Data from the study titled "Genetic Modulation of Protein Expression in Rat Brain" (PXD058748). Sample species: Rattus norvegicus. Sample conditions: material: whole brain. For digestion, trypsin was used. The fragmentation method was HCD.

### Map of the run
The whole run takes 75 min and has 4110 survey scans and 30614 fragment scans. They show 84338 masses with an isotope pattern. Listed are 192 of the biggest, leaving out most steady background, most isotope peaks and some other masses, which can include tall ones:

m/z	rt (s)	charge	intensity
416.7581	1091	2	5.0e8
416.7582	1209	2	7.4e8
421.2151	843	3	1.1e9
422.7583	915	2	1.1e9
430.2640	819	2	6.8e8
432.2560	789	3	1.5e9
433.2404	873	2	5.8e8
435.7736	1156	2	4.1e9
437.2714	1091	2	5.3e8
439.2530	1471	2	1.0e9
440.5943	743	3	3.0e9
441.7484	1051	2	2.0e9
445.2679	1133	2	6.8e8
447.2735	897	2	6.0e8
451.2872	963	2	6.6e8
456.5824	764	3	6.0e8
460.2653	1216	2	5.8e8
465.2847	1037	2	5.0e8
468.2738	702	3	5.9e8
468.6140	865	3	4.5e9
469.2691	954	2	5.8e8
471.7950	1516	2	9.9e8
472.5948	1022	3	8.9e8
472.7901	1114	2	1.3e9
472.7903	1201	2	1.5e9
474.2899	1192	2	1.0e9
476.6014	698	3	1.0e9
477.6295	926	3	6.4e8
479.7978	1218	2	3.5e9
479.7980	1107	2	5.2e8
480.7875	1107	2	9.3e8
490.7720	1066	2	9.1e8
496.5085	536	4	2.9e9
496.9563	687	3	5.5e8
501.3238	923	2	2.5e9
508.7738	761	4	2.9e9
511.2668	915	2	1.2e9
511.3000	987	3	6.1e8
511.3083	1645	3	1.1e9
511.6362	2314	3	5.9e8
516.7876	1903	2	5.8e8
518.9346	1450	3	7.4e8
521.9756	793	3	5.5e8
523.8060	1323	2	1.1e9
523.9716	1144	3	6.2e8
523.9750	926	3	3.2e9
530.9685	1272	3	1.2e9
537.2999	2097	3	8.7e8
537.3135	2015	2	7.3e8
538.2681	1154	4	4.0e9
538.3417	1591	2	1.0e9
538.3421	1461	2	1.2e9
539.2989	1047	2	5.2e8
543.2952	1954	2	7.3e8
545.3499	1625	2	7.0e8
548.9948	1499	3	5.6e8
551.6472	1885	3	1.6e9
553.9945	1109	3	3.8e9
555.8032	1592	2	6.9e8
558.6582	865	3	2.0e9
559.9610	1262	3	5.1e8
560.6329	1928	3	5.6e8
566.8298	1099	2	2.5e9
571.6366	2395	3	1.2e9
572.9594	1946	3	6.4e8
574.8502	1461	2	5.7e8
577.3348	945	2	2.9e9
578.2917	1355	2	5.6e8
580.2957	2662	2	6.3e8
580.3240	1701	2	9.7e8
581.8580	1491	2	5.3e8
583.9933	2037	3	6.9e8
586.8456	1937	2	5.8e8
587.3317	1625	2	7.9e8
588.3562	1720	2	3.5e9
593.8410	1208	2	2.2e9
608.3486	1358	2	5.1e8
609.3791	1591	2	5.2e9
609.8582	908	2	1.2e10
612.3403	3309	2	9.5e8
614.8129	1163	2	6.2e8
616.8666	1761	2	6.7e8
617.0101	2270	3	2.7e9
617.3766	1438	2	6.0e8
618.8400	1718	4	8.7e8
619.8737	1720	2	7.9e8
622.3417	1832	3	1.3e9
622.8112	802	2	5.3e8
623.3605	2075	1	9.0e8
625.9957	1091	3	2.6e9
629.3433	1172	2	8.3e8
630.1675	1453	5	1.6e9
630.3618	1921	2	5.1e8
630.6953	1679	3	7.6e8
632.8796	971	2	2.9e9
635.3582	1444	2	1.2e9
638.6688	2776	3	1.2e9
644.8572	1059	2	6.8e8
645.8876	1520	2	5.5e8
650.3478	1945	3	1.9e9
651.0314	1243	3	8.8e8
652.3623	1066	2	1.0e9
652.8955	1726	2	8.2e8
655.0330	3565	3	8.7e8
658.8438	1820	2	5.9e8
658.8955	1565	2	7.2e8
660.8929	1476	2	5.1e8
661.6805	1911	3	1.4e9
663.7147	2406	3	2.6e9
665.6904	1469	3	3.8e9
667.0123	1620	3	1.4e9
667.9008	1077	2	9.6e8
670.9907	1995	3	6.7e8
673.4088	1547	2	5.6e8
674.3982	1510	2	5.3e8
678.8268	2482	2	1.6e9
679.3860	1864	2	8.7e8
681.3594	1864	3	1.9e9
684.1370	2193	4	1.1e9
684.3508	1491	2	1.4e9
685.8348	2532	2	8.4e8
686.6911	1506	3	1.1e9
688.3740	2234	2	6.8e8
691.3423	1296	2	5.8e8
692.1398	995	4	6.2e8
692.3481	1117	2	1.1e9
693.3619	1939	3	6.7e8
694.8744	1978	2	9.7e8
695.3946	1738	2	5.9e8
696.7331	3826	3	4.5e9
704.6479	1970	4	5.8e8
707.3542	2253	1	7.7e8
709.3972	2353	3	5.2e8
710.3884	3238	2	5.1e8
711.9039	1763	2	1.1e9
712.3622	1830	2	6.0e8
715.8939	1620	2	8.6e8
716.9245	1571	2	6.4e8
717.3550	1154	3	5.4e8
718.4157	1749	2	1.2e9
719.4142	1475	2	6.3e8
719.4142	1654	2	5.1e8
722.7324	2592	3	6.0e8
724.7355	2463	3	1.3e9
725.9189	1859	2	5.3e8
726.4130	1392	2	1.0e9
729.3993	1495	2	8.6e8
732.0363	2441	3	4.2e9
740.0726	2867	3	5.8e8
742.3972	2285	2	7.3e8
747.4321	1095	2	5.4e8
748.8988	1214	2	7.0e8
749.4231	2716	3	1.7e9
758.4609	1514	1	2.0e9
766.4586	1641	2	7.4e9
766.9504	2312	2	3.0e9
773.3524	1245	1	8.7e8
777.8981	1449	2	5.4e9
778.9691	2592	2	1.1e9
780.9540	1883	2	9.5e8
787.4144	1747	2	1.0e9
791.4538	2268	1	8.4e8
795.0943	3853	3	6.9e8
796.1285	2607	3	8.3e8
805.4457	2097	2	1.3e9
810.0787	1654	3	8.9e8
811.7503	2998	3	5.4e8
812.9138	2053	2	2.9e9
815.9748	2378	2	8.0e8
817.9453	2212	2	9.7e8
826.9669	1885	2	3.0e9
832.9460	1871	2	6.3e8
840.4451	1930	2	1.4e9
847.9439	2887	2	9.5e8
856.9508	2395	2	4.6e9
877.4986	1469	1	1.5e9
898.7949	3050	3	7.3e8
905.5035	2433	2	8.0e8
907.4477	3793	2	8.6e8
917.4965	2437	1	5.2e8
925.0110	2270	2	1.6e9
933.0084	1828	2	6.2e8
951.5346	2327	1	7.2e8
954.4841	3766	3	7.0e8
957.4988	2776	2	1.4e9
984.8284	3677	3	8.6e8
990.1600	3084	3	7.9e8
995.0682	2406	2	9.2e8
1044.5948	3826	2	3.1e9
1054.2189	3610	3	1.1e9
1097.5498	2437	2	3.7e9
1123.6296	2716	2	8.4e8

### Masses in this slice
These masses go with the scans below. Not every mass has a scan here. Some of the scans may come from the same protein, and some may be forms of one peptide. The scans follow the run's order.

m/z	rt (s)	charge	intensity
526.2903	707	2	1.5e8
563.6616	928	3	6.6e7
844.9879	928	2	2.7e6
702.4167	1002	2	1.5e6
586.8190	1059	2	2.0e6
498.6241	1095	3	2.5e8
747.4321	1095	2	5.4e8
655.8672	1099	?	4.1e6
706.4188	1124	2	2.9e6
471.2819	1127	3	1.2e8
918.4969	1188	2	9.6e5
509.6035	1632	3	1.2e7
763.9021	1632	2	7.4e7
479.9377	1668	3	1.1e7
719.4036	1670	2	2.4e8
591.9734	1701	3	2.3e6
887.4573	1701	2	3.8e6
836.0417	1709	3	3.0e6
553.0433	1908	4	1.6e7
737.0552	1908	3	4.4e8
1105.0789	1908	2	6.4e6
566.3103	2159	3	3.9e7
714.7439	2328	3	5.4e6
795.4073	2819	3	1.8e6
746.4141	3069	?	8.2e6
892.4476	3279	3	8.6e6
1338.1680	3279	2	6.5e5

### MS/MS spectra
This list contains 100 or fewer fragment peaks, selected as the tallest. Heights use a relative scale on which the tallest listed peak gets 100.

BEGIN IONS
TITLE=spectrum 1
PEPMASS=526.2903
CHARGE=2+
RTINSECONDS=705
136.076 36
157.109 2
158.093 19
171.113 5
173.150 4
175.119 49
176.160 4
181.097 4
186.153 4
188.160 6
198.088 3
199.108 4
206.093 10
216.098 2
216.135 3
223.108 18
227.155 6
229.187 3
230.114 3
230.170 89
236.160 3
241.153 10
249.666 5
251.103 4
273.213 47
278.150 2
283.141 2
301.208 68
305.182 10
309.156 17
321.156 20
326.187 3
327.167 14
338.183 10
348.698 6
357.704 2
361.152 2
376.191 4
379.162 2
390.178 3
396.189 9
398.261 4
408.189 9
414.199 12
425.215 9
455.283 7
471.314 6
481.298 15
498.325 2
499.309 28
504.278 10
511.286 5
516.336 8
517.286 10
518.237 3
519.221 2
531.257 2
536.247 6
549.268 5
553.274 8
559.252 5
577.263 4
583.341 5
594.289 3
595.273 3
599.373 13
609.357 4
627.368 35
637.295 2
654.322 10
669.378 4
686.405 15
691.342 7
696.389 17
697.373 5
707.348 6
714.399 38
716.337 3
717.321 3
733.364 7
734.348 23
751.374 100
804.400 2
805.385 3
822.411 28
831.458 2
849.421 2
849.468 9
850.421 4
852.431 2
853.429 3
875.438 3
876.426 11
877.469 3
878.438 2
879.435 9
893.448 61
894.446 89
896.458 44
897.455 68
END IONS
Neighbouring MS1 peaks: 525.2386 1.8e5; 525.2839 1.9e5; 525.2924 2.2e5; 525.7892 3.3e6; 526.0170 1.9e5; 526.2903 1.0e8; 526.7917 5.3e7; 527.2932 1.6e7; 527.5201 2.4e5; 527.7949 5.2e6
Call: [+229.1629]-APTQSYR
Conf.: 99%
Annotation:
y6 751.374
whole tag 230.170
b1 301.208
y1 175.119
a1 273.213
b5 714.399
imm(Y) 136.076
b4 627.368
b3 499.309
y6-NH3 734.348
y2-NH3 321.156
y1-NH3 158.093
int(SY-CO) 223.108
int(PTQ-H2O) 309.156
b5-H2O 696.389
b3-H2O 481.298
a5 686.405
int(PTQ) 327.167
a4 599.373
int(PTQS) 414.199
precursor-H2O++ 517.286
y2 338.183
y5 654.322
a6 849.468
y3-NH3 408.189
y3 425.215
y4 553.274
y6-H2O 733.364
y4-NH3 536.247
a3 471.314
b5-NH3 697.373
int(PT-CO) 171.113
int(PT) 199.108
int(SY) 251.103
int(PTQSY) 577.263
b4-H2O 609.357
int(PT-H2O) 181.097
y6++ 376.191
b2 398.261
int(QS-H2O) 198.088
b6 877.469
int(TQ) 230.114
int(QSY) 379.162
y5-NH3 637.295
int(QS) 216.098
y1-H2O 157.109
int(QSY-H2O) 361.152

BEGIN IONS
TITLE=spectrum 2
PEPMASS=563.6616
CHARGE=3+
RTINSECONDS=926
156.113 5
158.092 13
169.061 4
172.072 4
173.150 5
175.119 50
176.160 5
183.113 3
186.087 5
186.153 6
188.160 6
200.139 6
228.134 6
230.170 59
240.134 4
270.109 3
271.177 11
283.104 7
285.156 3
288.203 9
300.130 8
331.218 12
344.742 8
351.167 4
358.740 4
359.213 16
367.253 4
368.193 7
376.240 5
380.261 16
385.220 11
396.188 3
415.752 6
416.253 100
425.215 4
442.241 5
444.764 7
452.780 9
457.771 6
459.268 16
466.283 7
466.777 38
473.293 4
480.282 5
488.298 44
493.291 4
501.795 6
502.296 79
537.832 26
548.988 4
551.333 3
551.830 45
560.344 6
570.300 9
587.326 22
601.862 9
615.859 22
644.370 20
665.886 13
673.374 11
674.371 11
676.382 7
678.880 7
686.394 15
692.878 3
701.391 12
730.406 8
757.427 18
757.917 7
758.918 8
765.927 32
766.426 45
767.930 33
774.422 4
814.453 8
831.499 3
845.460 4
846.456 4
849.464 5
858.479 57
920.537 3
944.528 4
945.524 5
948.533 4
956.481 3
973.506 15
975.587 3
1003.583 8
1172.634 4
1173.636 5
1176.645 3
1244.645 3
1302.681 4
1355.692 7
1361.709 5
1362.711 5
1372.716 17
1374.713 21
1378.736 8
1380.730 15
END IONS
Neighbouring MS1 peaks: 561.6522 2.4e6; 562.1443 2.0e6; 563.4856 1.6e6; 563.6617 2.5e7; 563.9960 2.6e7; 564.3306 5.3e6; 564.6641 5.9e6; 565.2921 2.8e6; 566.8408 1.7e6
Call: [+229.1629]-EK[+229.1629]DTAVQGNIR
Conf.: 99%
Annotation:
b3++ 416.253
b5++ 502.296
whole tag 230.170
y8 858.479
y1 175.119
b6++ 551.830
b4++ 466.777
b7++ 615.859
y5 587.326
b8++ 644.370
y7 757.427
y4 459.268
b1 359.213
y6 686.394
y9 973.506
y1-NH3 158.092
y10++ 665.886
a1 331.218
b9++ 701.391
y3-NH3 385.220
y2-NH3 271.177
y5-NH3 570.300
y2 288.203
b5 1003.583
int(QGN) 300.130
int(VQ) 228.134
b4-H2O++ 457.771
int(VQ-CO) 200.139
y4-NH3 442.241
int(QG) 186.087
b2++ 358.740
int(K[+229.1629]D) 473.293
b5-H2O++ 493.291
int(GN) 172.072
a5 975.587
int(VQG) 285.156
b9-NH3++ 692.878
b3 831.499
y9-NH3 956.481

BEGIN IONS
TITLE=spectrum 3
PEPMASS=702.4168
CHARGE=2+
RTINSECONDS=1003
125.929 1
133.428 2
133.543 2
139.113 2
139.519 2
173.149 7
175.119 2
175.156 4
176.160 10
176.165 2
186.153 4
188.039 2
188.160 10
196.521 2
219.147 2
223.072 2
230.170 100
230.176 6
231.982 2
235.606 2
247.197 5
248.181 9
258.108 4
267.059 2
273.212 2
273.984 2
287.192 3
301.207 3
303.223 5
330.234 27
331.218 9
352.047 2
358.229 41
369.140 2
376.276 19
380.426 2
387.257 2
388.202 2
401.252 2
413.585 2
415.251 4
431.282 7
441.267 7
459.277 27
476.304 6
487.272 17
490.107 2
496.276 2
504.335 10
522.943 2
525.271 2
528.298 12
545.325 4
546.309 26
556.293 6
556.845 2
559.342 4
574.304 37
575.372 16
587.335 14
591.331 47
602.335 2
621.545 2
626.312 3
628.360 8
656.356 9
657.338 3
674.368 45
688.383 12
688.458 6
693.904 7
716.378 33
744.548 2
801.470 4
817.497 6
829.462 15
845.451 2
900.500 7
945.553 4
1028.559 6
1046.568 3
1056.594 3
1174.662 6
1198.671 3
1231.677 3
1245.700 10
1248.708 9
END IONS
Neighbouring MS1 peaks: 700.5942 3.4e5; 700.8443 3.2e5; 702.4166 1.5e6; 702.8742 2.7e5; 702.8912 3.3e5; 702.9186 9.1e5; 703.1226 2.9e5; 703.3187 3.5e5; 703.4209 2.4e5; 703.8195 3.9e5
Call: [+229.1629]-TQQEIAQK[+229.1629]
Conf.: 99%
Annotation:
whole tag 230.170
b4 716.378
b2 459.277
y1 376.276
y3 575.372
b5 829.462
b3 587.335
a4 688.383
y2 504.335
b1 331.218
a2 431.282
b6 900.500
b2-H2O 441.267
precursor-NH3++ 693.904
y4 688.458
b7 1028.559
y5 817.497
a1 303.223
a3 559.342
a5 801.470
y6 945.553
y7-NH3 1056.594

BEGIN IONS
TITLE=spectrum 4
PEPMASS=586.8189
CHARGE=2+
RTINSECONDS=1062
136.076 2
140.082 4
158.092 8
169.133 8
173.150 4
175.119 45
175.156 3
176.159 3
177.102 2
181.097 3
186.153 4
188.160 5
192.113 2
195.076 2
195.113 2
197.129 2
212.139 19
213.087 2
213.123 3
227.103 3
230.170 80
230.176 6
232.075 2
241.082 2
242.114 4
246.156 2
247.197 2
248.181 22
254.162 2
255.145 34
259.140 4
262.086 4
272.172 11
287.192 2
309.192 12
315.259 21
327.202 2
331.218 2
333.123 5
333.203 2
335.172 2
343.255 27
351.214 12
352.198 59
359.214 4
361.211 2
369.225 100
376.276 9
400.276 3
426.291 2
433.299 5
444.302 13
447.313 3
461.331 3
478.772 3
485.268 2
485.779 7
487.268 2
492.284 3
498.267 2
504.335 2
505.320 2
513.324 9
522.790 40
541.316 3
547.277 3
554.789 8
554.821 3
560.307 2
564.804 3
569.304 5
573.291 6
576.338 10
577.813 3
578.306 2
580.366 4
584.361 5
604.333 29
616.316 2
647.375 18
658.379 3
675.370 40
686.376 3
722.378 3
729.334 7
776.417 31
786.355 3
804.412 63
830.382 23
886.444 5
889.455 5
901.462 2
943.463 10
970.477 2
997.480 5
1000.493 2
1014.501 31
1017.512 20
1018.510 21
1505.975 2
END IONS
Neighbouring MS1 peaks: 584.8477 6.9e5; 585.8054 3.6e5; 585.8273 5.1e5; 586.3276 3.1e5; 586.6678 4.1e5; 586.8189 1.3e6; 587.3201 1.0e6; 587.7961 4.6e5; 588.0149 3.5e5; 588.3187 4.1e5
Call: [+229.1629]-ITC[+57.0215]AEPPR
Conf.: 99%
Annotation:
y3 369.225
whole tag 230.170
b5 804.412
y3-NH3 352.198
y1 175.119
b4 675.370
y2-NH3 255.145
a5 776.417
b3 604.333
b1 343.255
y7 830.382
a1 315.259
a4 647.375
b2 444.302
y3-H2O 351.214
y2 272.172
a3 576.338
y1-NH3 158.092
y6 729.334
y5 569.304
int(TC[+57.0215]A) 333.123
int(TC[+57.0215]) 262.086
int(EP) 227.103
precursor-H2O++ 577.813
int(PP) 195.113
int(C[+57.0215]A) 232.075
b2-H2O 426.291
b6 901.462
y4 498.267
precursor-NH3++ 578.306
y2-H2O 254.162

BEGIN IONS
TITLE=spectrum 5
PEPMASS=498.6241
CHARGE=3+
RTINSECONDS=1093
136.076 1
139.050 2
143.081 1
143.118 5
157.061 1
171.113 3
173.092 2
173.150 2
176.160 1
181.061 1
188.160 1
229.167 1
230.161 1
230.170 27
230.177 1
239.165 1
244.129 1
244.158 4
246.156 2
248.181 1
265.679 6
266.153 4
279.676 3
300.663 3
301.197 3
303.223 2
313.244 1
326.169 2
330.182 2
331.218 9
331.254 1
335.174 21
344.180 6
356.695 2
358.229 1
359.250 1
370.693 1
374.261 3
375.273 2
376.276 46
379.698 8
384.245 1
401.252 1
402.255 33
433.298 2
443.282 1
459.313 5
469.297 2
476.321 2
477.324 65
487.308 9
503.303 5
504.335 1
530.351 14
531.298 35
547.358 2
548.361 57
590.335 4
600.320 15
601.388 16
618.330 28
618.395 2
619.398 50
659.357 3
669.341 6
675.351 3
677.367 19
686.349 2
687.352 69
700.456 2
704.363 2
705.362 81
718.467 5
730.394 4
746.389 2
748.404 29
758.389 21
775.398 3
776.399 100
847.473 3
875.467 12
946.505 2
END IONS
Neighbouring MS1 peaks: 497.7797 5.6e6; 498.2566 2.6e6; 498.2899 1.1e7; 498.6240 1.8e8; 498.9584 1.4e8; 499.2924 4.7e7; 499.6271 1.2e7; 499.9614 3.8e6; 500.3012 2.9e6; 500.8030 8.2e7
Call: [+229.1629]-TAESSAVAATK[+229.1629]
Conf.: 99%
Annotation:
b6 776.399
b5 705.362
b5-H2O 687.352
y2 477.324
y3 548.361
y4 619.398
y1 376.276
b3 531.298
b2 402.255
a6 748.404
b4 618.330
whole tag 230.170
b6-H2O 758.389
a5 677.367
y4-H2O 601.388
b4-H2O 600.320
y3-H2O 530.351
b7 875.467
b1 331.218
y3-H2O++ 265.679
int(AV-CO) 143.118
y2-H2O 459.313
y5 718.467
a3 503.303
a4 590.335
y4-H2O++ 301.197
int(AV) 171.113
a7 847.473
a2 374.261
a1 303.223
b8 946.505
y5-H2O 700.456
int(AT) 173.092
y2++ 239.165
y2-H2O++ 230.161
b2-H2O 384.245
int(AA) 143.081
y1-NH3 359.250
int(AAT) 244.129

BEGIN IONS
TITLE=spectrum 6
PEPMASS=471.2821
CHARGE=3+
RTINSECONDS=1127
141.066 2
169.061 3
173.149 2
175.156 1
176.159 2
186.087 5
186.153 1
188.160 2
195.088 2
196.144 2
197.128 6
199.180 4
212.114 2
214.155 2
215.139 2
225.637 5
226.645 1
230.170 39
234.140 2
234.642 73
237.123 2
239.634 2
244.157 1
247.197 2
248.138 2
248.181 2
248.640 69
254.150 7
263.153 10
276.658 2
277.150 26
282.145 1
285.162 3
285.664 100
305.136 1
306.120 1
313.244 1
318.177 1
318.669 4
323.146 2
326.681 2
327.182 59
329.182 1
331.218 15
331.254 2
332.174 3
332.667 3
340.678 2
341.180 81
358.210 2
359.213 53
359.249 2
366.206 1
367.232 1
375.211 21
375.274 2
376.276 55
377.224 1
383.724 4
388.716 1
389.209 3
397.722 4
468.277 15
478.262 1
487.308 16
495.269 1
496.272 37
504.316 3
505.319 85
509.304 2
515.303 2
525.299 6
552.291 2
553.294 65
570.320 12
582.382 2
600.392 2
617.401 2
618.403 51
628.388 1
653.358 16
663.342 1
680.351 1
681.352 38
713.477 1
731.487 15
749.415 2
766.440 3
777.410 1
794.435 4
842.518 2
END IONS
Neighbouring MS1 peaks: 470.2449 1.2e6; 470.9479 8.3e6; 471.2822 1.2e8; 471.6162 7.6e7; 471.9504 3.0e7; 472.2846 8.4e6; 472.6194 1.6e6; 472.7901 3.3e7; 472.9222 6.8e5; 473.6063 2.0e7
Call: [+229.1629]-EHGQLLEK[+229.1629]
Conf.: 99%
Annotation:
y2 505.319
b4++ 341.180
b2++ 248.640
b3 553.294
y1 376.276
b1 359.213
y3 618.403
whole tag 230.170
b4 681.352
b2 496.272
b3++ 277.150
a4 653.358
y2-H2O 487.308
a1 331.218
y4 731.487
a2 468.277
a3 525.299
int(GQ) 186.087
b5 794.435
b5++ 397.722
a5 766.440
b4-H2O++ 332.174
b5-NH3++ 389.209
b4-NH3++ 332.667
int(HGQ) 323.146
int(HG) 195.088
b2-H2O++ 239.634
y1-NH3 359.249
y5-NH3 842.518
y3-H2O 600.392
b4-H2O 663.342
b2-H2O 478.262
b5-H2O++ 388.716
y4-H2O 713.477
y2-H2O++ 244.157
b5-NH3 777.410

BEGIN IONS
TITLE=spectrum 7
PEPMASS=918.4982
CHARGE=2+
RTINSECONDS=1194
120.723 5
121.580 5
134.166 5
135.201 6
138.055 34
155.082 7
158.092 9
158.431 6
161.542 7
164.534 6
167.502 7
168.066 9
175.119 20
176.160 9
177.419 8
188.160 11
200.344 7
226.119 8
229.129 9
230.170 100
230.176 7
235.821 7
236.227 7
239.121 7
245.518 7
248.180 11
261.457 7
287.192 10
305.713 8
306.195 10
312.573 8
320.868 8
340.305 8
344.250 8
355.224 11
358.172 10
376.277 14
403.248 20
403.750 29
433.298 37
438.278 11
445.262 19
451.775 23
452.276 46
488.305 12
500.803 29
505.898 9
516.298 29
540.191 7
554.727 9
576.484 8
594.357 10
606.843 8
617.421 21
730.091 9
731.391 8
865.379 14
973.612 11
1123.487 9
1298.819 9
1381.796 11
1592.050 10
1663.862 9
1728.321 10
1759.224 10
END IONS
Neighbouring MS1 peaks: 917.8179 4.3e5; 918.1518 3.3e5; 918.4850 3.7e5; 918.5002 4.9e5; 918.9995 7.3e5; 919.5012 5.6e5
Call: [+229.1629]-GTGAAGSSQTGDALGK[+229.1629]
Conf.: 90%
Annotation:
whole tag 230.170
y2 433.298
b4 516.298
y4 617.421
b3 445.262
y1 376.277
a4 488.305
b1 287.192
b7 731.391

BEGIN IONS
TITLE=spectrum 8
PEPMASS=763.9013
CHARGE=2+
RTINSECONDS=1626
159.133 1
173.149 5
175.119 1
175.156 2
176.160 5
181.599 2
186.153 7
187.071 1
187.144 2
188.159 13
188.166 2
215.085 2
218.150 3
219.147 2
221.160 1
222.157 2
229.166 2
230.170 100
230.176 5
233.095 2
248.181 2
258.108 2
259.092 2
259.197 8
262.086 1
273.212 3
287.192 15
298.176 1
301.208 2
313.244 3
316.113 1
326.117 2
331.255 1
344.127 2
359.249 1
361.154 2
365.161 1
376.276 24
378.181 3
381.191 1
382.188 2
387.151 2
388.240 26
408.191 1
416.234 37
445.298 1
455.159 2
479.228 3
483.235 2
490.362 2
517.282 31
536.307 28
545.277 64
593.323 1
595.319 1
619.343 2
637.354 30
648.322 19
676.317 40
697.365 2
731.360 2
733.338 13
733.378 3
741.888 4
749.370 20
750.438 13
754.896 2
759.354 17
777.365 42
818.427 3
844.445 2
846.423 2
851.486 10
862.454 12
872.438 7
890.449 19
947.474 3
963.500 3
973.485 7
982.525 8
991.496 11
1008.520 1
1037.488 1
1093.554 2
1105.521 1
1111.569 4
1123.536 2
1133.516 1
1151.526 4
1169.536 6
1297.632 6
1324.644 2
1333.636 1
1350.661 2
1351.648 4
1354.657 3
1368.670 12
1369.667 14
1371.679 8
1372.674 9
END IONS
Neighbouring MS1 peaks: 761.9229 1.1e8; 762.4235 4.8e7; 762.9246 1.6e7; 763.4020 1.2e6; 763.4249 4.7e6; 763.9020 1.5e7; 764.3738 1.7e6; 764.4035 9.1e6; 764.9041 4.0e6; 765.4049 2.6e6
Call: [+229.1629]-GEEMTLTC[+57.0215]K[+229.1629]
Conf.: 99%
Annotation:
whole tag 230.170
b3 545.277
b5 777.365
b4 676.317
b2 416.234
a3 517.282
y3 637.354
y2 536.307
a2 388.240
y1 376.276
a5 749.370
b6 890.449
a4 648.322
b5-H2O 759.354
b1 287.192
y4 750.438
a6 862.454
b7 991.496
y5 851.486
y6 982.525
a1 259.197
b6-H2O 872.438
b7-H2O 973.485
y7 1111.569
b8 1151.526
a7 963.500
precursor-H2O++ 754.896
int(EE) 259.092
a8 1123.536
int(MT) 233.095
y3-H2O 619.343
int(MT-H2O) 215.085
y7-H2O 1093.554
b8-H2O 1133.516
int(TC[+57.0215]) 262.086
y1-NH3 359.249

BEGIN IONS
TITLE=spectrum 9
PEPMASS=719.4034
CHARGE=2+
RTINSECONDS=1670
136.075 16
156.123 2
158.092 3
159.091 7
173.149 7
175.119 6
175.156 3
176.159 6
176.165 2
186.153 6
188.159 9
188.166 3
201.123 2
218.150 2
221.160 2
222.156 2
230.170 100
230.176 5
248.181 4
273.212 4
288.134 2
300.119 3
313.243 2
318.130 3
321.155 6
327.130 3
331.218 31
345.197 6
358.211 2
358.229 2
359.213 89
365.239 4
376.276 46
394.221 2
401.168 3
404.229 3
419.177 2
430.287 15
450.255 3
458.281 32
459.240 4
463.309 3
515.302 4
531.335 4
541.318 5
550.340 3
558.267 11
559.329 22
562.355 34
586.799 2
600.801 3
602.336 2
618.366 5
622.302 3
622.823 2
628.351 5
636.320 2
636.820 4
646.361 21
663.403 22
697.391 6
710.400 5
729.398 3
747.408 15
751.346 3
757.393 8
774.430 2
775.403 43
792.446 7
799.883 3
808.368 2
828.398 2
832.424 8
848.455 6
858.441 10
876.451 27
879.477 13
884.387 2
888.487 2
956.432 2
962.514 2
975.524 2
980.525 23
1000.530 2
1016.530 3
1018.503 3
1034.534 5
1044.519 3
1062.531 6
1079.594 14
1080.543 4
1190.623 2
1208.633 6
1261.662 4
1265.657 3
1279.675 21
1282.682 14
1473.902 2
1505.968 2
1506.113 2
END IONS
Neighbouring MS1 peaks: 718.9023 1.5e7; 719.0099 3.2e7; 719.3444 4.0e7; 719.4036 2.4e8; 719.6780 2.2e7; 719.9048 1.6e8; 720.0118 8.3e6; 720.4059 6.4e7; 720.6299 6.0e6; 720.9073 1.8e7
Call: [+229.1629]-EVTSETWK[+229.1629]
Conf.: 99%
Annotation:
whole tag 230.170
b1 359.213
y1 376.276
b5 775.403
y2 562.355
b2 458.281
a1 331.218
b6 876.451
y6 980.525
b3 559.329
y3 663.403
b4 646.361
a5 747.408
a2 430.287
y7 1079.594
y5 879.477
b6-H2O 858.441
b5-H2O 757.393
y4 792.446
imm(W) 159.091
a6 848.455
b7 1062.531
precursor-H2O++ 710.400
b3-H2O 541.318
a7 1034.534
a4 618.366
b4-H2O 628.351
a3 531.335
b7-H2O 1044.519
int(TSE-H2O) 300.119
int(TSE) 318.130
int(TSET) 419.177
y6-H2O 962.514
int(VT) 201.123
y4-H2O 774.430
int(TW) 288.134

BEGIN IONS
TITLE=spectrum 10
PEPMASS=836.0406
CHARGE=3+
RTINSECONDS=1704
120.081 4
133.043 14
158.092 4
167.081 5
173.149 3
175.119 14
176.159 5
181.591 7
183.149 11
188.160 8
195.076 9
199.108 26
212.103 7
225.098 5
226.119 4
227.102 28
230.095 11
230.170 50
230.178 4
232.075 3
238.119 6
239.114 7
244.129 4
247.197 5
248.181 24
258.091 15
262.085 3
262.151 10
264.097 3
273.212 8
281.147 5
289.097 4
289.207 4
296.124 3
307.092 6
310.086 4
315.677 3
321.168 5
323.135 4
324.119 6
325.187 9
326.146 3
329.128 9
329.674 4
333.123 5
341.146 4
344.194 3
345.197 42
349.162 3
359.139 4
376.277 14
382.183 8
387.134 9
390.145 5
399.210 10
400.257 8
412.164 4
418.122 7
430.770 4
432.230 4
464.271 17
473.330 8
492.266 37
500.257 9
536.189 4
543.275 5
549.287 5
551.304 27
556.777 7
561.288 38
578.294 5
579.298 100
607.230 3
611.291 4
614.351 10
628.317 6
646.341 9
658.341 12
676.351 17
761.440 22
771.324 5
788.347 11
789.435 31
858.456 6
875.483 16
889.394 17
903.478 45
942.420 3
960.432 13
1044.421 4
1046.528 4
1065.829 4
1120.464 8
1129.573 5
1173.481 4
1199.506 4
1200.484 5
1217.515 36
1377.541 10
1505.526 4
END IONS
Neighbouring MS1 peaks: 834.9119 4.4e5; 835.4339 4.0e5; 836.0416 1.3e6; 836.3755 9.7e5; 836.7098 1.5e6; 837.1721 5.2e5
Call: [+229.1629]-DFSPINPEC[+57.0215]PC[+57.0215]ATC[+57.0215]QTHSR
Conf.: 99%
Annotation:
b3 579.298
whole tag 230.170
b6 903.478
b1 345.197
b3-H2O 561.288
b2 492.266
y10 1217.515
b5 789.435
int(PE) 227.102
a3 551.304
int(PE-CO) 199.108
a5 761.440
b4 676.351
a2 464.271
y7 889.394
a6 875.483
int(C[+57.0215]P) 258.091
imm(C(cam)) 133.043
y1 175.119
y8 960.432
b4-H2O 658.341
y6 788.347
int(C[+57.0215]P-CO) 230.095
y3 399.210
y11 1377.541
y2 262.151
int(PEC[+57.0215]) 387.134
y4 500.257
int(PC[+57.0215]A) 329.128
int(PIN) 325.187
y9 1120.464
y3-NH3 382.183
int(C[+57.0215]PC[+57.0215]) 418.122
int(TH) 239.114
int(NP) 212.103
y5 628.317
int(C[+57.0215]AT) 333.123
b8 1129.573
int(TC[+57.0215]Q) 390.145
int(HS) 225.098
y6-NH3 771.324
y10-NH3 1200.484
imm(F) 120.081
y1-NH3 158.092
int(C[+57.0215]Q) 289.097
y10-H2O 1199.506
int(NPE) 341.146
y5-NH3 611.291
int(NPE-H2O) 323.135
y8-H2O 942.420
int(TC[+57.0215]) 262.085
int(THS) 326.146
int(C[+57.0215]A) 232.075

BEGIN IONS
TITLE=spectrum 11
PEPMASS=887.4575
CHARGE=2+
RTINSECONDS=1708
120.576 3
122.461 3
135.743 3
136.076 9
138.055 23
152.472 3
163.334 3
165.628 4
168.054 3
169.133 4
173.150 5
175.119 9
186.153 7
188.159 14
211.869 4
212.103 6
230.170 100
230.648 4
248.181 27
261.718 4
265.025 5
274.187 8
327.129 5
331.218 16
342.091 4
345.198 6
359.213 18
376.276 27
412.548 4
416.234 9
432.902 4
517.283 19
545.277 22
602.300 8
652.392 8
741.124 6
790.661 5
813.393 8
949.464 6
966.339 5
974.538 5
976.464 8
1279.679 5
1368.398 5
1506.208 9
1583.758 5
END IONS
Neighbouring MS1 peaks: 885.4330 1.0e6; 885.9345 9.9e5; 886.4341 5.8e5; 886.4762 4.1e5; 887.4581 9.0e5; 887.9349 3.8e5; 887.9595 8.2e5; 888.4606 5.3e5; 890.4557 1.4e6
Call: [+229.1629]-EGEGPNYFSSTK[+229.1629]
Conf.: 99%
Annotation:
whole tag 230.170
y1 376.276
b3 545.277
a3 517.283
b1 359.213
a1 331.218
imm(Y) 136.076
b2 416.234
b7 976.464
b4 602.300
b6 813.393

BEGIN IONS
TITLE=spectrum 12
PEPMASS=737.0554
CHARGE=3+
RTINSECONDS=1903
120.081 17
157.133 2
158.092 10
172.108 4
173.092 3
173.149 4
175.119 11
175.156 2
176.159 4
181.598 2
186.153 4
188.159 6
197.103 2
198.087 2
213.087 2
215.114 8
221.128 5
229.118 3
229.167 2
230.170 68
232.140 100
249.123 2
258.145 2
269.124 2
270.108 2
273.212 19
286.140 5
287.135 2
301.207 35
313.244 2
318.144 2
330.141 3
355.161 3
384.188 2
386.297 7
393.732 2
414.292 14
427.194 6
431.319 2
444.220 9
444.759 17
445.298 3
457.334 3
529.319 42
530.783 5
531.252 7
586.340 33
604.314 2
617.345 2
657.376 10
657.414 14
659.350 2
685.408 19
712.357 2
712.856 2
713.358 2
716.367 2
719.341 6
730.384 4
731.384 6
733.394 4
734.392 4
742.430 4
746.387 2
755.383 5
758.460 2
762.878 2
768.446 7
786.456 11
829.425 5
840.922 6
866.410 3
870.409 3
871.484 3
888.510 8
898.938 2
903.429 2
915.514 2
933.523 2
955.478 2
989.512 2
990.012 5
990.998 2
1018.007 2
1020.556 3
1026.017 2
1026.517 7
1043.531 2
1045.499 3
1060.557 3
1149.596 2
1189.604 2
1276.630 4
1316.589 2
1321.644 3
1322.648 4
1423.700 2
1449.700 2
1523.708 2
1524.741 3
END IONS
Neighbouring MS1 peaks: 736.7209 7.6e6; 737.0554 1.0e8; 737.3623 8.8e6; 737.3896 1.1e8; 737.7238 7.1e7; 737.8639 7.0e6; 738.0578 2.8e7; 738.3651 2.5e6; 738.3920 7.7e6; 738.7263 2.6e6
Call: [+229.1629]-AIDGVTFSEGDK[+229.1629]SPDGR
Conf.: 99%
Annotation:
y2 232.140
whole tag 230.170
b3 529.319
b1 301.207
b4 586.340
a1 273.212
b5 685.408
y6++ 444.759
imm(F) 120.081
b2 414.292
a5 657.414
y1 175.119
b6 786.456
int(DK[+229.1629]SP) 657.376
y1-NH3 158.092
y4 444.220
y6 888.510
y2-NH3 215.114
b6-H2O 768.446
a2 386.297
y5 531.252
precursor-NH3+++ 731.384
y14++ 840.922
y4-NH3 427.194
int(TF-CO) 221.128
y8++ 530.783
int(IDG) 286.140
b15++ isotope 990.012
y10 1276.630
b11 isotope 1322.648
y8 1060.557
int(K[+229.1629]S) 445.298
int(ID) 229.118
b11 1321.644
y12 1524.741
y3-NH3 330.141
b8 1020.556
y6-NH3 871.484
b15++ 989.512
b7 933.523
b9 1149.596
int(PD) 213.087
int(GDK[+229.1629]S) 617.345
int(TF) 249.123
y9 1189.604
int(PDG) 270.108
a6 758.460
int(GVT) 258.145
y11++ 2nd isotope 713.358
y11 1423.700
y11++ isotope 712.856
y12++ 762.878
y8-NH3 1043.531
y11++ 712.357
b7-H2O 915.514

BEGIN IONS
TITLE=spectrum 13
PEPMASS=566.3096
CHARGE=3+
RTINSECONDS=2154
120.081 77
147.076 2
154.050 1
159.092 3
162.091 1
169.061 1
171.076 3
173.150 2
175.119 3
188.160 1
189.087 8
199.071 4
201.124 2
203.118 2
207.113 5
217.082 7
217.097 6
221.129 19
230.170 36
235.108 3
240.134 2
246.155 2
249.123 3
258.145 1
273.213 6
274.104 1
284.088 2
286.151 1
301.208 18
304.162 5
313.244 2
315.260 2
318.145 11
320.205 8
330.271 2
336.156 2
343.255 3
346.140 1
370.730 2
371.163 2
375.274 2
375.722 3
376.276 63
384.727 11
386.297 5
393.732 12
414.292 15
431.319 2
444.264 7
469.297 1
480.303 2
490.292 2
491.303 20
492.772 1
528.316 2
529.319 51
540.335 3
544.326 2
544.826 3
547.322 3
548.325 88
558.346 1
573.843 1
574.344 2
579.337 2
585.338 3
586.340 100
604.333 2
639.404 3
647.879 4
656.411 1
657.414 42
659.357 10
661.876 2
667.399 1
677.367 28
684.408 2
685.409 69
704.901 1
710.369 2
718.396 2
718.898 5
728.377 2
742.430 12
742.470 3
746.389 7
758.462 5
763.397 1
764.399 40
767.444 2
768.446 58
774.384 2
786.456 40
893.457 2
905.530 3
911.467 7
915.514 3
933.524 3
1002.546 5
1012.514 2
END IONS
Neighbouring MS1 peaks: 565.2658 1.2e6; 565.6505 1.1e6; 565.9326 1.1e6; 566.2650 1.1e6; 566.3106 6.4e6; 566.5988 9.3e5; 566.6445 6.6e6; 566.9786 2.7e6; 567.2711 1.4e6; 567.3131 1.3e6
Against scan 12, this peptide measures about 512.24 Da lighter. Shared peaks include that scan's b1, b2, b3, b4, b5, b6 and b7. Shifted by that mass: that scan's y6 to 376.276 (y1 here), y8 to 548.325 (y3 here), y9 to 677.367 (y4 here), y10 to 764.399 (y5 here), y11 to 911.467 (y6 here).
Call: [+229.1629]-AIDGVTFSEGDK[+229.1629]
Conf.: 99%
Annotation:
b4 586.340
y3 548.325
imm(F) 120.081
b5 685.409
y1 376.276
b6-H2O 768.446
b3 529.319
a5 657.414
b6 786.456
y5 764.399
whole tag 230.170
y4 677.367
y2 491.303
int(TF-CO) 221.129
b1 301.208
b2 414.292
int(TFS-H2O) 318.145
y4-H2O 659.357
int(SE-CO) 189.087
y5-H2O 746.389
y6 911.467
int(SE) 217.082
int(FS-H2O) 217.097
a1 273.213
a6 758.462
a2 386.297
int(FS-CO) 207.113
b8-H2O 1002.546
int(SE-H2O) 199.071
b7 933.524
int(FS) 235.108
int(TF) 249.123
b7-H2O 915.514
a7 905.530
y7 1012.514
int(GVT-H2O) 240.134
int(TFS) 336.156
int(VT) 201.124
y2++ 246.155
y6-H2O 893.457
a4 558.346
int(GVT) 258.145
b5-H2O 667.399
int(SEG) 274.104

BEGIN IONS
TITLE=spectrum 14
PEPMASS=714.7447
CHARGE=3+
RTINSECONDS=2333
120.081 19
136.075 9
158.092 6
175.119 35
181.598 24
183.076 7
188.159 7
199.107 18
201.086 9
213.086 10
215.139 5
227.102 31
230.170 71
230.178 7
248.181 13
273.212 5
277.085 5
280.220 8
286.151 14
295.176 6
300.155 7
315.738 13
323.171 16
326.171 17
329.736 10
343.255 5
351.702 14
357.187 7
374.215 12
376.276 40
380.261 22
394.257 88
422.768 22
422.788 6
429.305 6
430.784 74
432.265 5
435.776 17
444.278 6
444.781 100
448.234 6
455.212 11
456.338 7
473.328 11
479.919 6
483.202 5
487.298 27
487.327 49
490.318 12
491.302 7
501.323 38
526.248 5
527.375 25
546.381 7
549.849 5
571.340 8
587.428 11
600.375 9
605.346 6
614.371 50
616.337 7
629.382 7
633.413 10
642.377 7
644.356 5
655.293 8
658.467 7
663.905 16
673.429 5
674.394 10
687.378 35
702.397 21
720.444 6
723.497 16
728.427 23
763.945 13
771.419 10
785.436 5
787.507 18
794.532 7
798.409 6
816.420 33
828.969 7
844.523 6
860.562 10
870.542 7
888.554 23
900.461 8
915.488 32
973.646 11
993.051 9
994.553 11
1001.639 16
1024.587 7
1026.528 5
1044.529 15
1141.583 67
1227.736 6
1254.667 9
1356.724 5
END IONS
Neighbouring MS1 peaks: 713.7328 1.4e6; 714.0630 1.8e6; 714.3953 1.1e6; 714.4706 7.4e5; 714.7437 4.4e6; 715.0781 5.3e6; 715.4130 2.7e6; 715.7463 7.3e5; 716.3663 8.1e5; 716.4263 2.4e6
Call: [+229.1629]-K[+229.1629]AETLPEVEAELAQR
Conf.: 99%
Annotation:
b4++ 444.781
b3++ 394.257
whole tag 230.170
y10 1141.583
b7++ 614.371
b5++ 501.323
y6 687.378
y1 175.119
y7 816.420
y8 915.488
int(PE) 227.102
y4 487.298
b4 888.554
b9++ 728.427
int(PE-CO) 199.107
b3 787.507
int(PEV) 326.171
b4-H2O++ 435.776
b5 1001.639
b8++ 663.905
y9 1044.529
y2-NH3 286.151
b10++ 763.945
y3 374.215
int(PEVE) 455.212
b1 587.428
a5 973.646
b2++ 329.736
a4 860.562
y11 1254.667
int(AE) 201.086
int(PEVEAE) 655.293
int(VEA) 300.155
int(AE-H2O) 183.076
y5 616.337
y3-NH3 357.187
b4-H2O 870.542
b2 658.467
b7 1227.736
y7-H2O 798.409
y1-NH3 158.092
int(TL) 215.139
int(PEVEA) 526.248
y9-H2O 1026.528
b6++ 549.849

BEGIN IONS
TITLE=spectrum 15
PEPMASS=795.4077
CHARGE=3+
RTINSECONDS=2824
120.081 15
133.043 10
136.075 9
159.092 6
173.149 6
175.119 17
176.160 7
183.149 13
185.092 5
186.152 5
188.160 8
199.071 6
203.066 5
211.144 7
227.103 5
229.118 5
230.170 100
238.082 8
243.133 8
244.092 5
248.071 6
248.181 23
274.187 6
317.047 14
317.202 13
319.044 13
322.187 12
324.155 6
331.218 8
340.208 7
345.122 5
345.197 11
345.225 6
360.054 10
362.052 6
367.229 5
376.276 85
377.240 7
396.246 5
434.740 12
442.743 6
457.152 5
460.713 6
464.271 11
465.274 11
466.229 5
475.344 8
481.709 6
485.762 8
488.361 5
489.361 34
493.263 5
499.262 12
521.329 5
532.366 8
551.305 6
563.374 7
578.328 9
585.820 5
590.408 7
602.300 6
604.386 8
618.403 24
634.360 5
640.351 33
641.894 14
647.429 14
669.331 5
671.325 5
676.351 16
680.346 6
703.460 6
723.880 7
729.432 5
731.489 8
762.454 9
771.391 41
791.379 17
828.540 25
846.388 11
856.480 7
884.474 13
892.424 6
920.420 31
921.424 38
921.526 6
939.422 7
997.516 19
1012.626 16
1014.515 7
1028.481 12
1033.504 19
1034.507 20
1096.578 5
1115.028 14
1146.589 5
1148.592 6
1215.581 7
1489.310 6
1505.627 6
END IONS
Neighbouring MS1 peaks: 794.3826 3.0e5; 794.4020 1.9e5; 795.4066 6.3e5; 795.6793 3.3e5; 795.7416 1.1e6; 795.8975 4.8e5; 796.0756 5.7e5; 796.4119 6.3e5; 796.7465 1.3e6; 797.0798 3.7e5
Call: [+229.1629]-FSPDDELLASC[+57.0215]SADGTLK[+229.1629]
Conf.: 99%
Annotation:
whole tag 230.170
y1 376.276
y2 489.361
b6 920.420
b7 isotope 1034.507
b7 1033.504
b5 791.379
b4 676.351
imm(F) 120.081
y4 647.429
b2 464.271
imm(C(cam)) 133.043
y5 762.454
b1 377.240
y3 590.408
a6 892.424
int(ADG) 244.092
b8 1146.589

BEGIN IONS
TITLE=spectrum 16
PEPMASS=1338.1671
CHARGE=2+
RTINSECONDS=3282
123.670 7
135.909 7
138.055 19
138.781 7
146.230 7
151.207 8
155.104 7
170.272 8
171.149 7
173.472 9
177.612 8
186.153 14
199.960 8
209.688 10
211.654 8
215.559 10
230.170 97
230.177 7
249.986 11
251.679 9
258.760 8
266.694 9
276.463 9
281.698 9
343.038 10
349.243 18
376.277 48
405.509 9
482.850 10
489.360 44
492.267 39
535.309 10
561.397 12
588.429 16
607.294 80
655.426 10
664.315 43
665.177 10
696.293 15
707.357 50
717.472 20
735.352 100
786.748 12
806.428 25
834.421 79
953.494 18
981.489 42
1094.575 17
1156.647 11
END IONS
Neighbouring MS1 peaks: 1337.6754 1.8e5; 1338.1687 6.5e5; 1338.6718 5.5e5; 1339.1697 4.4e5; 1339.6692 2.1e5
Call: [+229.1629]-FDDGAVFLAAC[+57.0215]SSGDTDEVLK[+229.1629]
Conf.: 99%
Annotation:
b5 735.352
whole tag 230.170
b3 607.294
b6 834.421
a5 707.357
y1 376.277
y2 489.360
b4 664.315
b7 981.489
b2 492.267
a6 806.428
y4 717.472
a1 349.243
a7 953.494
b8 1094.575
y3 588.429

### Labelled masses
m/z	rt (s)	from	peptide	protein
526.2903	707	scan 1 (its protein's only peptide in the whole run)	[+229.1629]-APTQSYR	Fam162a (rests on one peptide)
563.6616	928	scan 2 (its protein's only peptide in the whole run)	[+229.1629]-EK[+229.1629]DTAVQGNIR	Pef1 (rests on one peptide)
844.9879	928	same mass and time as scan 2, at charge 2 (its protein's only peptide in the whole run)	[+229.1629]-EK[+229.1629]DTAVQGNIR	Pef1 (rests on one peptide)
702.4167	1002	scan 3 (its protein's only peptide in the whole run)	[+229.1629]-TQQEIAQK[+229.1629]	Uncharacterized protein C8orf76 homolog (Q5BK24) (rests on one peptide)
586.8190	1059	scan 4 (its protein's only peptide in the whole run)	[+229.1629]-ITC[+57.0215]AEPPR	Lrrc24 (rests on one peptide)
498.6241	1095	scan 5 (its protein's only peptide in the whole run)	[+229.1629]-TAESSAVAATK[+229.1629]	Ndufa7 (rests on one peptide)
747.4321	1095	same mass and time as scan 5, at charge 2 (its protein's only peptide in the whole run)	[+229.1629]-TAESSAVAATK[+229.1629]	Ndufa7 (rests on one peptide)
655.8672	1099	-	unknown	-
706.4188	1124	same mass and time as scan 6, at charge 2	[+229.1629]-EHGQLLEK[+229.1629]	Xpo1
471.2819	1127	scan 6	[+229.1629]-EHGQLLEK[+229.1629]	Xpo1
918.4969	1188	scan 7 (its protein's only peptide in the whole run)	[+229.1629]-GTGAAGSSQTGDALGK[+229.1629]	Tcf4 (rests on one peptide)
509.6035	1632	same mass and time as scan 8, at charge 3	[+229.1629]-GEEMTLTC[+57.0215]K[+229.1629]	Ncam2
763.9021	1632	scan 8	[+229.1629]-GEEMTLTC[+57.0215]K[+229.1629]	Ncam2
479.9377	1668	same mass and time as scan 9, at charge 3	[+229.1629]-EVTSETWK[+229.1629]	Ncam2
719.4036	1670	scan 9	[+229.1629]-EVTSETWK[+229.1629]	Ncam2
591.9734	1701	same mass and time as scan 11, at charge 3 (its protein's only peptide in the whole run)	[+229.1629]-EGEGPNYFSSTK[+229.1629]	Pde4b (rests on one peptide)
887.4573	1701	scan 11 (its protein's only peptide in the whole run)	[+229.1629]-EGEGPNYFSSTK[+229.1629]	Pde4b (rests on one peptide)
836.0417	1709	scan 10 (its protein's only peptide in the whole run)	[+229.1629]-DFSPINPEC[+57.0215]PC[+57.0215]ATC[+57.0215]QTHSR	Qtrt1 (rests on one peptide)
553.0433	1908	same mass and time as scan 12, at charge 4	[+229.1629]-AIDGVTFSEGDK[+229.1629]SPDGR	Ncam2
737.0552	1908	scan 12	[+229.1629]-AIDGVTFSEGDK[+229.1629]SPDGR	Ncam2
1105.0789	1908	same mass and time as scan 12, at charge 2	[+229.1629]-AIDGVTFSEGDK[+229.1629]SPDGR	Ncam2
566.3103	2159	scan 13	[+229.1629]-AIDGVTFSEGDK[+229.1629]	Ncam2
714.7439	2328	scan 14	[+229.1629]-K[+229.1629]AETLPEVEAELAQR	Ppfia2
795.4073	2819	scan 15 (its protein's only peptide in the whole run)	[+229.1629]-FSPDDELLASC[+57.0215]SADGTLK[+229.1629]	Apaf1 (rests on one peptide)
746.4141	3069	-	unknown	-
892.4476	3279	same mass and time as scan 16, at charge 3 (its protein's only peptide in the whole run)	[+229.1629]-FDDGAVFLAAC[+57.0215]SSGDTDEVLK[+229.1629]	Ppp1r12a (rests on one peptide)
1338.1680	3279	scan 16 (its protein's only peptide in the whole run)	[+229.1629]-FDDGAVFLAAC[+57.0215]SSGDTDEVLK[+229.1629]	Ppp1r12a (rests on one peptide)

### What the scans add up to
- Scans 8, 9, 12 and 13: 4 peptides of Neural cell adhesion molecule 2 (Ncam2, A0ABK0LEM6). These scans cover residues 225-233, 337-353 and 536-543 of its 837 residues.